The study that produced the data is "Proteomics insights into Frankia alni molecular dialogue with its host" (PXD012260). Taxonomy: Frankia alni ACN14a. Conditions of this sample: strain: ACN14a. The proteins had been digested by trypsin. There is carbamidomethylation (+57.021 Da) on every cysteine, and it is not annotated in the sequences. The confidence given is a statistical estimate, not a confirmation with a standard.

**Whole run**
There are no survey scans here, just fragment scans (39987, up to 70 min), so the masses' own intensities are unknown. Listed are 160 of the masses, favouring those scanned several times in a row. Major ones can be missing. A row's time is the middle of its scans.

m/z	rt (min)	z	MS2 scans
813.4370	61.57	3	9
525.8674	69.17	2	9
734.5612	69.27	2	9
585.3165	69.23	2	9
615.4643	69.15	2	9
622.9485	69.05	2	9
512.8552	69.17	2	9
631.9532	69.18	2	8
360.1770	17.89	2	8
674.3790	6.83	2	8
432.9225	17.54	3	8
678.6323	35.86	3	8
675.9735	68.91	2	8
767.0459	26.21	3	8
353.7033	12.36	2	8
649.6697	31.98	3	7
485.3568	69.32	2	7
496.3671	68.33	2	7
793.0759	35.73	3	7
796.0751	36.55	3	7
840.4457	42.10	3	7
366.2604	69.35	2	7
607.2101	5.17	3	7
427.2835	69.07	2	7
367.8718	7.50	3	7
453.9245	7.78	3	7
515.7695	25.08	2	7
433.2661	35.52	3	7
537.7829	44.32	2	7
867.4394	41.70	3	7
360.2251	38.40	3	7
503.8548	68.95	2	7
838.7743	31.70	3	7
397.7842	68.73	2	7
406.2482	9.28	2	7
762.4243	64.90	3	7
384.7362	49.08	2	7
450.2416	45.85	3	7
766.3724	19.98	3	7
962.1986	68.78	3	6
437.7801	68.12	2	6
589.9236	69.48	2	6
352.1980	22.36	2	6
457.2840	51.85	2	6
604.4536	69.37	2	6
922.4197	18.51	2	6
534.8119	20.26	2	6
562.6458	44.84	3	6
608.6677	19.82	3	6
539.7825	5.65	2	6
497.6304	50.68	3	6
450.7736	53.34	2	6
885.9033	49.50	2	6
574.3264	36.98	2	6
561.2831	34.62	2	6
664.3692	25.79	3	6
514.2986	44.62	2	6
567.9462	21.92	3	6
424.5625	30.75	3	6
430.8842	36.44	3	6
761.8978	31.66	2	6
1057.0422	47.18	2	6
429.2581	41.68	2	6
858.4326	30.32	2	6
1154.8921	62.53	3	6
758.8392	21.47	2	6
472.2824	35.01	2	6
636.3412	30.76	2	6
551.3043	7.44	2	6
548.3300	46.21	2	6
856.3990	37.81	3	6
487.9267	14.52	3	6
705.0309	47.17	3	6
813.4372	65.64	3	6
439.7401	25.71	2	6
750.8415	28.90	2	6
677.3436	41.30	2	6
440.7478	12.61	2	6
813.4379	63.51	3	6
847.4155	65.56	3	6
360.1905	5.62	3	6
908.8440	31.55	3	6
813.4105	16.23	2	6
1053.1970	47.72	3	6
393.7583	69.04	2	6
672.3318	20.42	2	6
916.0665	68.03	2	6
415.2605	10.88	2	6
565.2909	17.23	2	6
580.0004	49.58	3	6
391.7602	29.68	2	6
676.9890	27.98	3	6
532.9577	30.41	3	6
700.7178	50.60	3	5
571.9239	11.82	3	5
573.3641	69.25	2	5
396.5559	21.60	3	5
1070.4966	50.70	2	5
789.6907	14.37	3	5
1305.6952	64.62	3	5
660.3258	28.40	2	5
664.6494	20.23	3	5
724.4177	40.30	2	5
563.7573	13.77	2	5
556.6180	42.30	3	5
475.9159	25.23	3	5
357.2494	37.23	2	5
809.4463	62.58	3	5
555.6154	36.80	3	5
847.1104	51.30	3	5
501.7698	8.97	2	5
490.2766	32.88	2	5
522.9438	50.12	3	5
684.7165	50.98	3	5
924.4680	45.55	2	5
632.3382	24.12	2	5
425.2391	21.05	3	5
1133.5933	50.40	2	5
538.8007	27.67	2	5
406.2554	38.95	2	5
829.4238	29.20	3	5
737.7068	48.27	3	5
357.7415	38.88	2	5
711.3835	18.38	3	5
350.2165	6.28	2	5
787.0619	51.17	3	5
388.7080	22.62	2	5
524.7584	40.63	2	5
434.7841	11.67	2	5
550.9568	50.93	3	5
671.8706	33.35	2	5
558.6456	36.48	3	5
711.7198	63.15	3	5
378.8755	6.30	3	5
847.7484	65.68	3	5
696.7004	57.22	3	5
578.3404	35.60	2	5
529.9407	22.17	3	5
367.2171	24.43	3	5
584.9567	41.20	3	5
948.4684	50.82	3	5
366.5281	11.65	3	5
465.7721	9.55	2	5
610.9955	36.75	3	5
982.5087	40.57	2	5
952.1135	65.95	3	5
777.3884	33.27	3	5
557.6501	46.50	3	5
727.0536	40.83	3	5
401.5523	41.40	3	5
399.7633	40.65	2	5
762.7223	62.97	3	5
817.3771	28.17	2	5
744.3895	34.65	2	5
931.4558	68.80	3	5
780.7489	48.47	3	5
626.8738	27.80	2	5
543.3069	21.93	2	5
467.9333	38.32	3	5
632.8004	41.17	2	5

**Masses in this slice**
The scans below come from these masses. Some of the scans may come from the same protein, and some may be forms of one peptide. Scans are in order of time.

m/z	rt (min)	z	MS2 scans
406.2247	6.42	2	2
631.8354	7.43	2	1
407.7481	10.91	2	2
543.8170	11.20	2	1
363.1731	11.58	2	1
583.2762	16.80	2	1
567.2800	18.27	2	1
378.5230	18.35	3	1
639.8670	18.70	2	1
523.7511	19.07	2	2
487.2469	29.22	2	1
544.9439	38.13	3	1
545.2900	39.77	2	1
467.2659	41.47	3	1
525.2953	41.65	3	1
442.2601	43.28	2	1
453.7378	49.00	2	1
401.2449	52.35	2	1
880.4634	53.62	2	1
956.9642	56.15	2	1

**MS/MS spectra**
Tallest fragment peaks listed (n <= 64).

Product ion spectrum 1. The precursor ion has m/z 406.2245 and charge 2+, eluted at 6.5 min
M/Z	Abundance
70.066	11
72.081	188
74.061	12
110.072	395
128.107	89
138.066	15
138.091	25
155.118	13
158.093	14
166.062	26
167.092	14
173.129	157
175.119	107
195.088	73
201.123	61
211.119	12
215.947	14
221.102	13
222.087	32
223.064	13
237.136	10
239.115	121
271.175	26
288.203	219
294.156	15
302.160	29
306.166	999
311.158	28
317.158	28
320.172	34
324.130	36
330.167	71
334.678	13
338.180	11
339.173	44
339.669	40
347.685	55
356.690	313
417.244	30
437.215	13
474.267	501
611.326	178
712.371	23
Proposed peptide: VTHGELR 0.99
Peaks accounted for: 72.08 -> immonium V, 74.06 -> immonium T, 110.07 -> immonium H, 158.09 -> y1-NH3, 167.09 -> HG-CO internal, 173.13 -> a2, 175.12 -> y1, 195.09 -> HG internal, 201.12 -> b2, 211.12 -> TH-CO internal, 221.10 -> TH-H2O internal, 239.12 -> TH internal, 271.18 -> y2-NH3, 288.20 -> y2, 306.17 -> y5++, 320.17 -> b3-H2O, 324.13 -> HGE internal, 338.18 -> b3, 347.69 -> y6-H2O++, 356.69 -> y6++, 417.24 -> y3, 437.22 -> HGEL internal, 474.27 -> y4, 611.33 -> y5, 712.37 -> y6

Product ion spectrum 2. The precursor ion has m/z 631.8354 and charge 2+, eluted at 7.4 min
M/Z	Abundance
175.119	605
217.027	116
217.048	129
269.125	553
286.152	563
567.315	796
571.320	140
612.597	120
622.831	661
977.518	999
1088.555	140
Proposed peptide: ERPTAHPVAER 0.90
Peaks accounted for: 175.12 -> y1, 269.13 -> b2-NH3, 286.15 -> b2, 567.32 -> y10++, 571.32 -> y5, 622.83 -> precursor-H2O++, 977.52 -> y9, 1088.56 -> b10

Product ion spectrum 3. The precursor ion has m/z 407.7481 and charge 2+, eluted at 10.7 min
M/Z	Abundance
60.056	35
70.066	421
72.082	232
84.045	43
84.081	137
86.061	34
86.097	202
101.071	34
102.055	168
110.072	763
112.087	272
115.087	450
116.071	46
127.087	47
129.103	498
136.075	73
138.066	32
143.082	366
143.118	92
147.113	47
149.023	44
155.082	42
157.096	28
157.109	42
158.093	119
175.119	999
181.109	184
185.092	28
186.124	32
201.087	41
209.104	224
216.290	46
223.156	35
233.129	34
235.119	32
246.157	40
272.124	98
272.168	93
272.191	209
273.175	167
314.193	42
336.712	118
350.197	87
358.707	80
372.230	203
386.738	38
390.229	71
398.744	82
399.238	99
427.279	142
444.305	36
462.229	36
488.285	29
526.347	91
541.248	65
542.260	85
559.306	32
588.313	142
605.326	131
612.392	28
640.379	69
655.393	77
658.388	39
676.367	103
Proposed peptide: AAEVLRR 0.85; AAEVIRR 0.10
The sequence fits with Ile and with Leu.
Peaks accounted for, assuming the first: 72.08 -> immonium V, 84.05 -> immonium E-H2O, 86.10 -> immonium L/I, 102.06 -> immonium E, 112.09 -> immonium R-NH3, 115.09 -> a2, 143.08 -> b2, 157.11 -> y1-H2O, 158.09 -> y1-NH3, 175.12 -> y1, 201.09 -> AE internal, 272.12 -> b3, 272.19 -> y4++, 314.19 -> y2-NH3, 336.71 -> y5++, 372.23 -> y6++, 398.74 -> precursor-H2O++, 399.24 -> precursor-NH3++, 427.28 -> y3-NH3, 444.31 -> y3, 526.35 -> y4-NH3, 640.38 -> b6, 655.39 -> y5-NH3

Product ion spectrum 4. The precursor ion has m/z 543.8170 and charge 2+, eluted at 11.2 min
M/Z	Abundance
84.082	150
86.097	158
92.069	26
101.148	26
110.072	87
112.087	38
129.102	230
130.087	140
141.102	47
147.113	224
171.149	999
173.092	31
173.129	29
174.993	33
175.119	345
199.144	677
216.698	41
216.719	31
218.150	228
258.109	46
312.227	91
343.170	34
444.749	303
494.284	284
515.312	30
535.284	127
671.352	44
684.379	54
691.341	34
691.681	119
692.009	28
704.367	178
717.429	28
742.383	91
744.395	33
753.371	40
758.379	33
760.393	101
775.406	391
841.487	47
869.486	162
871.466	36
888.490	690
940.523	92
Proposed peptide: VVLASRNEAK 0.99
Peaks accounted for: 84.08 -> immonium K-NH3, 86.10 -> immonium L/I, 112.09 -> immonium R-NH3, 129.10 -> y1-H2O, 130.09 -> y1-NH3, 147.11 -> y1, 171.15 -> a2, 199.14 -> b2, 218.15 -> y2, 312.23 -> b3, 444.75 -> y8++, 494.28 -> y9++, 704.37 -> y6, 758.38 -> y7-NH3, 775.41 -> y7, 841.49 -> a8, 869.49 -> b8, 871.47 -> y8-NH3, 888.49 -> y8, 940.52 -> b9

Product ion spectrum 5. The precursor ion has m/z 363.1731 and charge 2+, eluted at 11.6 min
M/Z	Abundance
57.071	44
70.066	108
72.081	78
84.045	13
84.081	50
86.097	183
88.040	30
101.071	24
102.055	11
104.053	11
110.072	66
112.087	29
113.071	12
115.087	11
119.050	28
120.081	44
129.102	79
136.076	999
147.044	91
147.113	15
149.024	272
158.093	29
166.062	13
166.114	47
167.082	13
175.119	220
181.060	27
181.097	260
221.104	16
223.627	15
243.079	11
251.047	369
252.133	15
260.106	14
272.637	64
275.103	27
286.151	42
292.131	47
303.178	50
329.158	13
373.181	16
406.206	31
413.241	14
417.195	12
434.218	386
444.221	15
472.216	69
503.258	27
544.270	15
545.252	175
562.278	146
Proposed peptide: none found

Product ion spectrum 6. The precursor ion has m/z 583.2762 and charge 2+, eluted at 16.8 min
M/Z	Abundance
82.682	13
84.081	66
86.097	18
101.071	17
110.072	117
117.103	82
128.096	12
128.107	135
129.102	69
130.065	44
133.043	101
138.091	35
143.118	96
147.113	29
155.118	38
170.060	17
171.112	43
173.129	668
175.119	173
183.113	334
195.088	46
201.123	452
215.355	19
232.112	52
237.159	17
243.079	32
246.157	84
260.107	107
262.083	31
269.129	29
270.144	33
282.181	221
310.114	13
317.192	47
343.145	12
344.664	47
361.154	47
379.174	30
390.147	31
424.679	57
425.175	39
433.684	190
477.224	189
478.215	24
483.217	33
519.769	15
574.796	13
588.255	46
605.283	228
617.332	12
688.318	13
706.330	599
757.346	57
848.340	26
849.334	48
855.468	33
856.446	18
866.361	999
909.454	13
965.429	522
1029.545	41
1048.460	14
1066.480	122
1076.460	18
Proposed peptide: VTVCTQCAAR 0.99
Peaks accounted for: 101.07 -> immonium Q, 133.04 -> immonium C(cam), 173.13 -> a2, 175.12 -> y1, 183.11 -> b2-H2O, 201.12 -> b2, 232.11 -> VC-CO internal, 246.16 -> y2, 260.11 -> VC internal, 262.08 -> CT internal, 282.18 -> b3-H2O, 317.19 -> y3, 343.15 -> TVC-H2O internal, 344.66 -> y6-H2O++, 361.15 -> TVC internal, 390.15 -> CTQ internal, 424.68 -> y7-H2O++, 425.18 -> y7-NH3++, 433.68 -> y7++, 477.22 -> y4, 483.22 -> y8++, 588.26 -> y5-NH3, 605.28 -> y5, 688.32 -> y6-H2O, 706.33 -> y6, 849.33 -> y7-NH3, 866.36 -> y7, 965.43 -> y8, 1048.46 -> y9-H2O, 1066.48 -> y9

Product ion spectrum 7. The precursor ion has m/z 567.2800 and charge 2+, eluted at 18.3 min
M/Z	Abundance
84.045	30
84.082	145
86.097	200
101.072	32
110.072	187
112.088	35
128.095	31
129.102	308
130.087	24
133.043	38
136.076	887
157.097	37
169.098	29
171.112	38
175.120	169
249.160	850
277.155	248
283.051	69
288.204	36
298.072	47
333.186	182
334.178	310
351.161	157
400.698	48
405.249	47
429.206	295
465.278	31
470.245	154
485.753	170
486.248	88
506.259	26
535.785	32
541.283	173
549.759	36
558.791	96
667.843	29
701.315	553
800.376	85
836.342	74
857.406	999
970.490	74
Proposed peptide: YLGVCAHGTR 0.99
Peaks accounted for: 86.10 -> immonium L/I, 110.07 -> immonium H, 112.09 -> immonium R-NH3, 129.10 -> GV-CO internal, 133.04 -> immonium C(cam), 136.08 -> immonium Y, 157.10 -> GV internal, 171.11 -> LG internal, 175.12 -> y1, 249.16 -> a2, 277.16 -> b2, 333.19 -> y3, 334.18 -> b3, 351.16 -> y6++, 400.70 -> y7++, 429.21 -> y8++, 470.25 -> y4, 485.75 -> y9++, 541.28 -> y5, 701.32 -> y6, 800.38 -> y7, 857.41 -> y8, 970.49 -> y9

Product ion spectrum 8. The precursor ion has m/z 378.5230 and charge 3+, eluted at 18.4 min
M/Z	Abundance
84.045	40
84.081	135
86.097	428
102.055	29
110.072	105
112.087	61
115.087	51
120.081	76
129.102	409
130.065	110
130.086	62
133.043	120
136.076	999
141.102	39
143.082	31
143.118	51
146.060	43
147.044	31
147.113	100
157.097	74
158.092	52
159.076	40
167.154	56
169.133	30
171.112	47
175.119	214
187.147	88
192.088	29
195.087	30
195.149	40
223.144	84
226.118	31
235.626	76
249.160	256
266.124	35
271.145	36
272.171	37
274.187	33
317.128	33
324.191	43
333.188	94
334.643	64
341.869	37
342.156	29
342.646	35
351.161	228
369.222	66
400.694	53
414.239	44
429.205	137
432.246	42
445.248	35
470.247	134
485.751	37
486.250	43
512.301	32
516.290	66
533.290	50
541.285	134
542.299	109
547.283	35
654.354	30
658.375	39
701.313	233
The same neutral mass as scan 7, at another charge and at about the same time. The peaks in common include that scan's y3, y4, y5, y6, y6++, y7++, y8++ and y9++.
Proposed peptide: YLGVCAHGTR 0.99
Peaks accounted for: 86.10 -> immonium L/I, 110.07 -> immonium H, 112.09 -> immonium R-NH3, 129.10 -> GV-CO internal, 133.04 -> immonium C(cam), 136.08 -> immonium Y, 143.12 -> LG-CO internal, 157.10 -> GV internal, 158.09 -> y1-NH3, 159.08 -> GT internal, 171.11 -> LG internal, 175.12 -> y1, 195.09 -> HG internal, 235.63 -> y4++, 249.16 -> a2, 266.12 -> AHG internal, 271.15 -> y5++, 317.13 -> GVC internal, 333.19 -> y3, 342.16 -> y6-H2O++, 342.65 -> y6-NH3++, 351.16 -> y6++, 400.69 -> y7++, 429.21 -> y8++, 470.25 -> y4, 485.75 -> y9++, 486.25 -> y9++ iso1, 541.29 -> y5, 701.31 -> y6

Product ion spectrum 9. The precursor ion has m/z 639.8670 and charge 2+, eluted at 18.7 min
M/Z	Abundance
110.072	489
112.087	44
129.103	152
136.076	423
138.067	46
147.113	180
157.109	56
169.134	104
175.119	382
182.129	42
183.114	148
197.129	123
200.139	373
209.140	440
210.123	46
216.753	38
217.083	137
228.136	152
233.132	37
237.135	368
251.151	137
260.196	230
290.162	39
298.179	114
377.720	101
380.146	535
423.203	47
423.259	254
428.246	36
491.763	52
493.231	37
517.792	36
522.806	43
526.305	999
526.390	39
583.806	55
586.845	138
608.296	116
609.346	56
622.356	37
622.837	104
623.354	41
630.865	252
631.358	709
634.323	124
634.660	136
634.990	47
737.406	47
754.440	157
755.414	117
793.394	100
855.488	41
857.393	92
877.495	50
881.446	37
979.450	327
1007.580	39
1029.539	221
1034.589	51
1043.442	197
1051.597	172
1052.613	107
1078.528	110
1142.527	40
Proposed peptide: QVPVTPATPGRR 0.90
Peaks accounted for: 112.09 -> immonium R-NH3, 157.11 -> y1-H2O, 175.12 -> y1, 200.14 -> a2, 210.12 -> b2-H2O, 228.14 -> b2, 298.18 -> PVT internal, 377.72 -> y7++, 428.25 -> y8++, 517.79 -> y10-NH3++, 526.31 -> y10++, 622.36 -> b6, 630.87 -> precursor-H2O++, 631.36 -> precursor-NH3++, 737.41 -> y7-NH3, 754.44 -> y7, 855.49 -> y8, 1034.59 -> y10-NH3, 1051.60 -> y10

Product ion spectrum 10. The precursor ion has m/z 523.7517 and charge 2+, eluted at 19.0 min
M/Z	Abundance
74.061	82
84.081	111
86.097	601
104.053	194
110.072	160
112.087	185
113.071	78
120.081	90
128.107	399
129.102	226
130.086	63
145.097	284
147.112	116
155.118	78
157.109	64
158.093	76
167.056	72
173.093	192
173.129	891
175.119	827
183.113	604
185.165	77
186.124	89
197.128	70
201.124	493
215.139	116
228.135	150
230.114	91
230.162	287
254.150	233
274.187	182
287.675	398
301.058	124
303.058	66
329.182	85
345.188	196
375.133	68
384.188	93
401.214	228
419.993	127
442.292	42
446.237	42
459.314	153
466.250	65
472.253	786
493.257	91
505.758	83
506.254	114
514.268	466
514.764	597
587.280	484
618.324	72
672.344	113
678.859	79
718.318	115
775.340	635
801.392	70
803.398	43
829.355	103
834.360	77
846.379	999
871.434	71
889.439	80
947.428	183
Proposed peptide: VTAGMDAPER 0.99
Peaks accounted for: 74.06 -> immonium T, 104.05 -> immonium M, 112.09 -> immonium R-NH3, 145.10 -> TA-CO internal, 157.11 -> y1-H2O, 158.09 -> y1-NH3, 173.09 -> TA internal, 173.13 -> a2, 175.12 -> y1, 183.11 -> b2-H2O, 201.12 -> b2, 230.11 -> TAG internal, 254.15 -> b3-H2O, 329.18 -> b4, 375.13 -> AGMD internal, 384.19 -> y3-NH3, 401.21 -> y3, 472.25 -> y4, 587.28 -> y5, 718.32 -> y6, 775.34 -> y7, 829.36 -> y8-NH3, 846.38 -> y8, 947.43 -> y9

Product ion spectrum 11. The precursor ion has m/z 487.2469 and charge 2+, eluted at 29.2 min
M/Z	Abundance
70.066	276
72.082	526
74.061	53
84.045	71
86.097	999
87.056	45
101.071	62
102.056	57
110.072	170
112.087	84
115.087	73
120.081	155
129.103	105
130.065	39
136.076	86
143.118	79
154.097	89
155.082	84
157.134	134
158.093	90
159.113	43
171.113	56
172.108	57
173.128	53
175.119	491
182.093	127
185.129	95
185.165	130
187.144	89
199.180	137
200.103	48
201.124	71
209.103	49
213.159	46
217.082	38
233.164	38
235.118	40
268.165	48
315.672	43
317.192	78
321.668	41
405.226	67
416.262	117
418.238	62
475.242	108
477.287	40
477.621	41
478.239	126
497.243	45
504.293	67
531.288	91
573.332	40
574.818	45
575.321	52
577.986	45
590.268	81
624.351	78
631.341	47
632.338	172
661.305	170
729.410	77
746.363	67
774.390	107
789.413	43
Proposed peptide: QAIADNWR 0.99
Peaks accounted for: 84.05 -> immonium Q-NH3, 86.10 -> immonium L/I, 87.06 -> immonium N, 101.07 -> a1, 112.09 -> immonium R-NH3, 158.09 -> y1-NH3, 172.11 -> a2, 175.12 -> y1, 182.09 -> b2-H2O, 200.10 -> b2, 475.24 -> y3, 478.24 -> precursor-H2O++, 590.27 -> y4, 661.31 -> y5, 774.39 -> y6

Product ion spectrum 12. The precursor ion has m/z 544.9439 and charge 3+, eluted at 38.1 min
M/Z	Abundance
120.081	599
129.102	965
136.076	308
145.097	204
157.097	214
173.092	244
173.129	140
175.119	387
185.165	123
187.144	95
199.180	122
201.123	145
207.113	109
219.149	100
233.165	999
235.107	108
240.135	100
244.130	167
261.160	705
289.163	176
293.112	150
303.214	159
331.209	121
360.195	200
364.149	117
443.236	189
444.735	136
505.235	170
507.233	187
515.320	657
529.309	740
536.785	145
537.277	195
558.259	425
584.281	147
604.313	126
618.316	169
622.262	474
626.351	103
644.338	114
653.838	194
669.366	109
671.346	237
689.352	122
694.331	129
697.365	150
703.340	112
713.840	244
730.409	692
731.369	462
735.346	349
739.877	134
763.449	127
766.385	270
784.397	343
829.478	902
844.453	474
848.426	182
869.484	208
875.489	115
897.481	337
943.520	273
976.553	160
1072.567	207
Proposed peptide: TDRPGGISLLDM[Oxidation]AGGR picked at isotope +1 0.99
Peaks accounted for: 175.12 -> y1, 289.16 -> y3, 360.20 -> y4, 443.24 -> y5-CH4SO, 507.23 -> y5, 584.28 -> b6, 622.26 -> y6, 669.37 -> a7, 671.35 -> y7-CH4SO, 697.37 -> b7, 735.35 -> y7, 766.39 -> b8-H2O, 784.40 -> b8, 848.43 -> y8, 869.48 -> a9, 897.48 -> b9

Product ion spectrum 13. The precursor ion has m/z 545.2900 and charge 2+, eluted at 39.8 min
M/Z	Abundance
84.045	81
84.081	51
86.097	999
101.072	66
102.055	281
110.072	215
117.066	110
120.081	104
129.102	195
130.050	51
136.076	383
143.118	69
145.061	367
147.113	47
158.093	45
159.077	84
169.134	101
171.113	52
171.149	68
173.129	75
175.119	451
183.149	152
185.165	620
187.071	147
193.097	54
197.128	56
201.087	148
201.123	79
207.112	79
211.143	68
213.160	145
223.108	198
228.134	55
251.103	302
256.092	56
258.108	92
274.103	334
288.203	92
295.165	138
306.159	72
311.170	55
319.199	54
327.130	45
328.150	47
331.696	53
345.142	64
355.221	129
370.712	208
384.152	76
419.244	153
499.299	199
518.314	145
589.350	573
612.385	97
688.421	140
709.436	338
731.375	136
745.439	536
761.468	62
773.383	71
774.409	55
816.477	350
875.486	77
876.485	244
Proposed peptide: SGEAGVAVLMR 0.99
Peaks accounted for: 84.05 -> immonium E-H2O, 86.10 -> immonium L/I, 102.06 -> immonium E, 117.07 -> a2, 143.12 -> VA-CO internal, 145.06 -> b2, 158.09 -> y1-NH3, 159.08 -> GE-CO internal, 171.11 -> VA internal, 175.12 -> y1, 185.17 -> VL-CO internal, 187.07 -> GE internal, 201.09 -> EA internal, 213.16 -> VL internal, 228.13 -> AGV internal, 256.09 -> b3-H2O, 258.11 -> GEA internal, 274.10 -> b3, 306.16 -> y2, 327.13 -> b4-H2O, 345.14 -> b4, 384.15 -> b5-H2O, 419.24 -> y3, 518.31 -> y4, 589.35 -> y5, 688.42 -> y6, 745.44 -> y7, 816.48 -> y8
Probable second peptide in the scan: SKVTSPMPVPLGAPVR (3+, m/z 545.98): 499.30 -> y5, 612.39 -> y6, 709.44 -> y7, 731.38 -> b7

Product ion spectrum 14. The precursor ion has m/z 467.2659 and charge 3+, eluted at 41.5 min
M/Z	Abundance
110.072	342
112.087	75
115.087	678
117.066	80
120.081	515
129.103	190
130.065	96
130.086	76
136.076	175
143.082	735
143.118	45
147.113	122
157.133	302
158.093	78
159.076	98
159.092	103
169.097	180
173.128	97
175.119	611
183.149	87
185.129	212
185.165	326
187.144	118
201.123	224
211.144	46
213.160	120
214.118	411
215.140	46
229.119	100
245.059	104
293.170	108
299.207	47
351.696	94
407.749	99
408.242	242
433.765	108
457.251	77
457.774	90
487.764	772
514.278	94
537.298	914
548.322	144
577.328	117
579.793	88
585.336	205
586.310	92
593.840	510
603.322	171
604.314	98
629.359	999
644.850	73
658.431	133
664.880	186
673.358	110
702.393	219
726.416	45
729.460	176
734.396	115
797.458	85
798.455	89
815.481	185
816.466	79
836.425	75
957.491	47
Relative to scan 3, this peptide measures about 585.29 Da heavier. The peaks in common include scan 3's b2 and y1. Moved by the same mass, divided by the ion's charge: that scan's y5++ to 629.36 (y11++ here), y6++ to 664.88 (y12++ here).
Proposed peptide: AAALVCAAEVLRR 0.99
Peaks accounted for: 112.09 -> immonium R-NH3, 115.09 -> a2, 143.08 -> b2, 157.13 -> AL-CO internal, 158.09 -> y1-NH3, 175.12 -> y1, 185.13 -> AL internal, 185.17 -> LV-CO internal, 201.12 -> EV-CO internal, 213.16 -> LV internal, 214.12 -> b3, 229.12 -> EV internal, 407.75 -> y7++, 487.76 -> y8++, 537.30 -> y9++, 593.84 -> y10++, 629.36 -> y11++, 664.88 -> y12++, 797.46 -> y7-NH3, 957.49 -> y8-NH3

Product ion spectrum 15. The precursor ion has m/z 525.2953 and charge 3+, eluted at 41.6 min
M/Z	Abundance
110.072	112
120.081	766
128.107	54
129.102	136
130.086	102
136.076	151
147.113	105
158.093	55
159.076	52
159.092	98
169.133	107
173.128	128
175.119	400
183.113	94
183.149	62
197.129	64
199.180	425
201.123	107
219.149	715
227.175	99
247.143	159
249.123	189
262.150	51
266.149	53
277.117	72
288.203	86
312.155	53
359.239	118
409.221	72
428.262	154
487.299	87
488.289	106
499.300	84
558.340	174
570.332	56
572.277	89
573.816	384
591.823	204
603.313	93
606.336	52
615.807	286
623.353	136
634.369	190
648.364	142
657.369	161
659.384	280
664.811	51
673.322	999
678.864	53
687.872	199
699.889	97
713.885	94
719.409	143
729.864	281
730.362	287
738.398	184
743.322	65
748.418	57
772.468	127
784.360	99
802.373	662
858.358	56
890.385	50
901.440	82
Proposed peptide: LRDLVDRWQLMK picked at isotope +1 0.55; something else 0.45
Peaks accounted for: 129.10 -> y1-H2O, 130.09 -> y1-NH3, 147.11 -> y1, 159.09 -> immonium W, 591.82 -> b9++, 648.36 -> b10++, 713.89 -> b11++

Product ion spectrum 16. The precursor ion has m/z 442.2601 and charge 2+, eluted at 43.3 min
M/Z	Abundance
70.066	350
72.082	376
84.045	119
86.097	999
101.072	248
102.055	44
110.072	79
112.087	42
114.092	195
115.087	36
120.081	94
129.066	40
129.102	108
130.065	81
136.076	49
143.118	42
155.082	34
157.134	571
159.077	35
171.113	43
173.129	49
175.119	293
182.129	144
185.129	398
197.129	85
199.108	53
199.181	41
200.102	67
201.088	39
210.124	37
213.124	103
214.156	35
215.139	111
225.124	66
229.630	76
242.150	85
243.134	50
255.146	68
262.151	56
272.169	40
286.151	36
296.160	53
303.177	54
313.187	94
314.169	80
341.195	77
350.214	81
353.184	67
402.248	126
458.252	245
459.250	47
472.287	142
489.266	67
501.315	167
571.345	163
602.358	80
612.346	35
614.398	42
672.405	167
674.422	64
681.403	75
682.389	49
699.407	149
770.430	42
Proposed peptide: LAQLPWR 0.98
Peaks accounted for: 70.07 -> immonium P, 84.05 -> immonium Q-NH3, 86.10 -> immonium L/I, 101.07 -> immonium Q, 112.09 -> immonium R-NH3, 157.13 -> a2, 175.12 -> y1, 185.13 -> b2, 200.10 -> AQ internal, 214.16 -> QL-CO internal, 242.15 -> QL internal, 296.16 -> b3-NH3, 313.19 -> b3, 458.25 -> y3, 770.43 -> y6
Probable second peptide in the scan: ALELQAPTVVQR (3+, m/z 442.26): 303.18 -> y2, 314.17 -> b3, 402.25 -> y3, 501.32 -> y4, 602.36 -> y5

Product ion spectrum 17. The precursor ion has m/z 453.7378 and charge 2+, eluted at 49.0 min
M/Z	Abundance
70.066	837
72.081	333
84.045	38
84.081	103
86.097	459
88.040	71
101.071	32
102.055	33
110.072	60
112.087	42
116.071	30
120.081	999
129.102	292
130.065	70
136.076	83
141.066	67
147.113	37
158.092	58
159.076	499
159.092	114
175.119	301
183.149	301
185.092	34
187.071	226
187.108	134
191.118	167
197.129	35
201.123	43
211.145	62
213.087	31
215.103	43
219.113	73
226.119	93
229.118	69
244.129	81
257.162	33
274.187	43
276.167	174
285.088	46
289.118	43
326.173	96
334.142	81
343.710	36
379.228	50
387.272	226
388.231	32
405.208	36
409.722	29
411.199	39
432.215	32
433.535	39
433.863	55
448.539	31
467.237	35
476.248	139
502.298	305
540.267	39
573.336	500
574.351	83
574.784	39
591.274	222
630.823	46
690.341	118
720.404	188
Proposed peptide: DAFADLVR 0.99
Peaks accounted for: 72.08 -> immonium V, 86.10 -> immonium L/I, 88.04 -> a1, 112.09 -> immonium R-NH3, 120.08 -> immonium F, 158.09 -> y1-NH3, 159.08 -> a2, 175.12 -> y1, 187.07 -> b2, 191.12 -> AF-CO internal, 201.12 -> DL-CO internal, 219.11 -> AF internal, 229.12 -> DL internal, 257.16 -> y2-NH3, 274.19 -> y2, 334.14 -> b3, 387.27 -> y3, 502.30 -> y4, 573.34 -> y5, 720.40 -> y6

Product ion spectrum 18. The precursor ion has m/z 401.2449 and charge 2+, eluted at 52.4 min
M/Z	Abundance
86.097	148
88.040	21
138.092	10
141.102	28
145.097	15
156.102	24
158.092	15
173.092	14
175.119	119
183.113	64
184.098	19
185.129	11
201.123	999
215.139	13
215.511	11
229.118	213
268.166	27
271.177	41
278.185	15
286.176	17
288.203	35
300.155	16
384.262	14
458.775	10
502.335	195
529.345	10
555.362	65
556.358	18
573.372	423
Proposed peptide: DLATLLR 0.90
Peaks accounted for: 86.10 -> immonium L/I, 88.04 -> a1, 145.10 -> AT-CO internal, 158.09 -> y1-NH3, 173.09 -> AT internal, 175.12 -> y1, 185.13 -> LA internal, 201.12 -> a2, 215.14 -> TL internal, 229.12 -> b2, 268.17 -> LAT-H2O internal, 271.18 -> y2-NH3, 278.19 -> y5-H2O++, 286.18 -> LAT internal, 288.20 -> y2, 300.16 -> b3, 384.26 -> y3-NH3, 502.34 -> y4, 555.36 -> y5-H2O, 573.37 -> y5

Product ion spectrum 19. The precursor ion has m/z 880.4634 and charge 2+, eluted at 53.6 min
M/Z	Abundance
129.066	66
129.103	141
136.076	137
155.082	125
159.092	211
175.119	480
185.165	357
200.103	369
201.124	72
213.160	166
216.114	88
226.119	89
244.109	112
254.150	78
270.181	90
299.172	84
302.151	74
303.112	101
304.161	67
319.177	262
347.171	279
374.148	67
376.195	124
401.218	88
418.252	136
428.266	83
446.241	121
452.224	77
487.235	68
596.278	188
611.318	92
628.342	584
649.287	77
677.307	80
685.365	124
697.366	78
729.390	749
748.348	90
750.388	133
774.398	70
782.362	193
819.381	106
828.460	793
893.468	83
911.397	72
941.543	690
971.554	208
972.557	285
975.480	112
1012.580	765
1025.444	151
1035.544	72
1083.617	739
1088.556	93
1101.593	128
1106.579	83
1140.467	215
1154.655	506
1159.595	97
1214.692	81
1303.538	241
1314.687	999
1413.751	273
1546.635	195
Proposed peptide: GAAFVCAAALVTPAGVER 0.99
Peaks accounted for: 129.07 -> b2, 175.12 -> y1, 200.10 -> b3, 201.12 -> VT internal, 226.12 -> PAG internal, 303.11 -> CAA internal, 304.16 -> y2, 319.18 -> a4, 347.17 -> b4, 374.15 -> CAAA internal, 446.24 -> b5, 611.32 -> y6-NH3, 628.34 -> y6, 677.31 -> b7, 729.39 -> y7, 748.35 -> b8, 819.38 -> b9, 828.46 -> y8, 941.54 -> y9, 1012.58 -> y10, 1083.62 -> y11, 1154.66 -> y12, 1314.69 -> y13, 1413.75 -> y14
Probable second peptide in the scan: IVGWYDNEWGYSNR (2+, m/z 879.90): 213.16 -> b2, 270.18 -> b3, 376.20 -> y3, 596.28 -> y5, 782.36 -> y6, 911.40 -> y7, 1025.44 -> y8, 1140.47 -> y9, 1303.54 -> y10, 1546.64 -> y12

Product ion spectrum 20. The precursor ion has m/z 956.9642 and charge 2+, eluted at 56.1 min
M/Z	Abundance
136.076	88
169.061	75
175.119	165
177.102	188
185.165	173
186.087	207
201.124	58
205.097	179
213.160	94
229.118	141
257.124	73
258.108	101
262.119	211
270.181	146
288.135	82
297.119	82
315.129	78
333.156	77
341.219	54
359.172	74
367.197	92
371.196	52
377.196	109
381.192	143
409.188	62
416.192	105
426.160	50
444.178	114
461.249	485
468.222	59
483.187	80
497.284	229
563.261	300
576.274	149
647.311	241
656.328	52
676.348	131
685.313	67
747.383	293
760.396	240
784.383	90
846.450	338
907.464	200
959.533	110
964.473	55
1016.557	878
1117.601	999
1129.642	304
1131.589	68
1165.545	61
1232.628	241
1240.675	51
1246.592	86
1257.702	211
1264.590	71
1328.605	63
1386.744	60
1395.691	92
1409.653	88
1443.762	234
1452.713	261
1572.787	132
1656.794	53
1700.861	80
Proposed peptide: GQAGFGYDPLFLADGQTR 0.99
Peaks accounted for: 136.08 -> immonium Y, 169.06 -> b2-NH3, 175.12 -> y1, 186.09 -> b2, 257.12 -> b3, 262.12 -> GFG internal, 297.12 -> b4-NH3, 333.16 -> AGFG internal, 461.25 -> y4, 483.19 -> FGYD internal, 576.27 -> y5, 647.31 -> y6, 760.40 -> y7, 907.46 -> y8, 1117.60 -> y10, 1232.63 -> y11, 1395.69 -> y12, 1452.71 -> y13, 1656.79 -> y15

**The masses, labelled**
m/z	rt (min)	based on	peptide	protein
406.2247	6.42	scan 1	VTHGELR	FRAAL1502
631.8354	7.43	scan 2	ERPTAHPVAER	Helicase C-terminal domain-containing protein (Q0RU06)
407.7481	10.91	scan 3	AAEVLRR	Helicase C-terminal domain-containing protein (Q0RU06)
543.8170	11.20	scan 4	VVLASRNEAK	FRAAL1502
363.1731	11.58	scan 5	no label	-
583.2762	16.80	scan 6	VTVCTQCAAR	Uncharacterized protein (Q0RS53)
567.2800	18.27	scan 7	YLGVCAHGTR	Helicase C-terminal domain-containing protein (Q0RU06)
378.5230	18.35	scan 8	YLGVCAHGTR	Helicase C-terminal domain-containing protein (Q0RU06)
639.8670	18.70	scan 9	QVPVTPATPGRR	Helicase C-terminal domain-containing protein (Q0RU06)
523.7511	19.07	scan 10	VTAGMDAPER	Uncharacterized protein (Q0RS53)
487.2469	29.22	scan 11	QAIADNWR	Helicase C-terminal domain-containing protein (Q0RU06)
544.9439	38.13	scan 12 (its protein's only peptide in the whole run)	TDRPGGISLLDM[Oxidation]AGGR picked at isotope +1	Lipoprotein (Q0RUH4) (rests on one peptide)
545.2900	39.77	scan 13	SGEAGVAVLMR	Helicase C-terminal domain-containing protein (Q0RU06)
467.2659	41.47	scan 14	AAALVCAAEVLRR	Helicase C-terminal domain-containing protein (Q0RU06)
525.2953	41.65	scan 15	LRDLVDRWQLMK picked at isotope +1 (uncertain)	Helicase C-terminal domain-containing protein (Q0RU06), if the peptide is right
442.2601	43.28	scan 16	LAQLPWR	Helicase C-terminal domain-containing protein (Q0RU06)
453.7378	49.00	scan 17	DAFADLVR	Helicase C-terminal domain-containing protein (Q0RU06)
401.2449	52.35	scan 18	DLATLLR	FRAAL1502
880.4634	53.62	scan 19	GAAFVCAAALVTPAGVER	FRAAL1502
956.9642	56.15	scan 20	GQAGFGYDPLFLADGQTR	FRAAL1502

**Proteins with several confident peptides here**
- Scans 1, 4, 18, 19 and 20: 5 peptides of dITP/XTP pyrophosphatase (FRAAL1502, Q0RQL6). These scans cover residues 3-12, 119-143, 152-169 and 191-197 of its 202 residues.
- Scans 2, 3, 7, 8, 9, 11, 13, 14, 16 and 17: 9 peptides of Helicase C-terminal domain-containing protein (FRAAL0262, Q0RU06). These scans cover residues 60-67, 567-577, 591-603, 733-739, 885-906, 1020-1027 and 1039-1049 of its 1340 residues. Scan 15 may belong here too.
- Scans 6 and 10: 2 peptides of Uncharacterized protein (FRAAL0946, Q0RS53). These scans cover residues 9-18 and 77-86 of its 120 residues.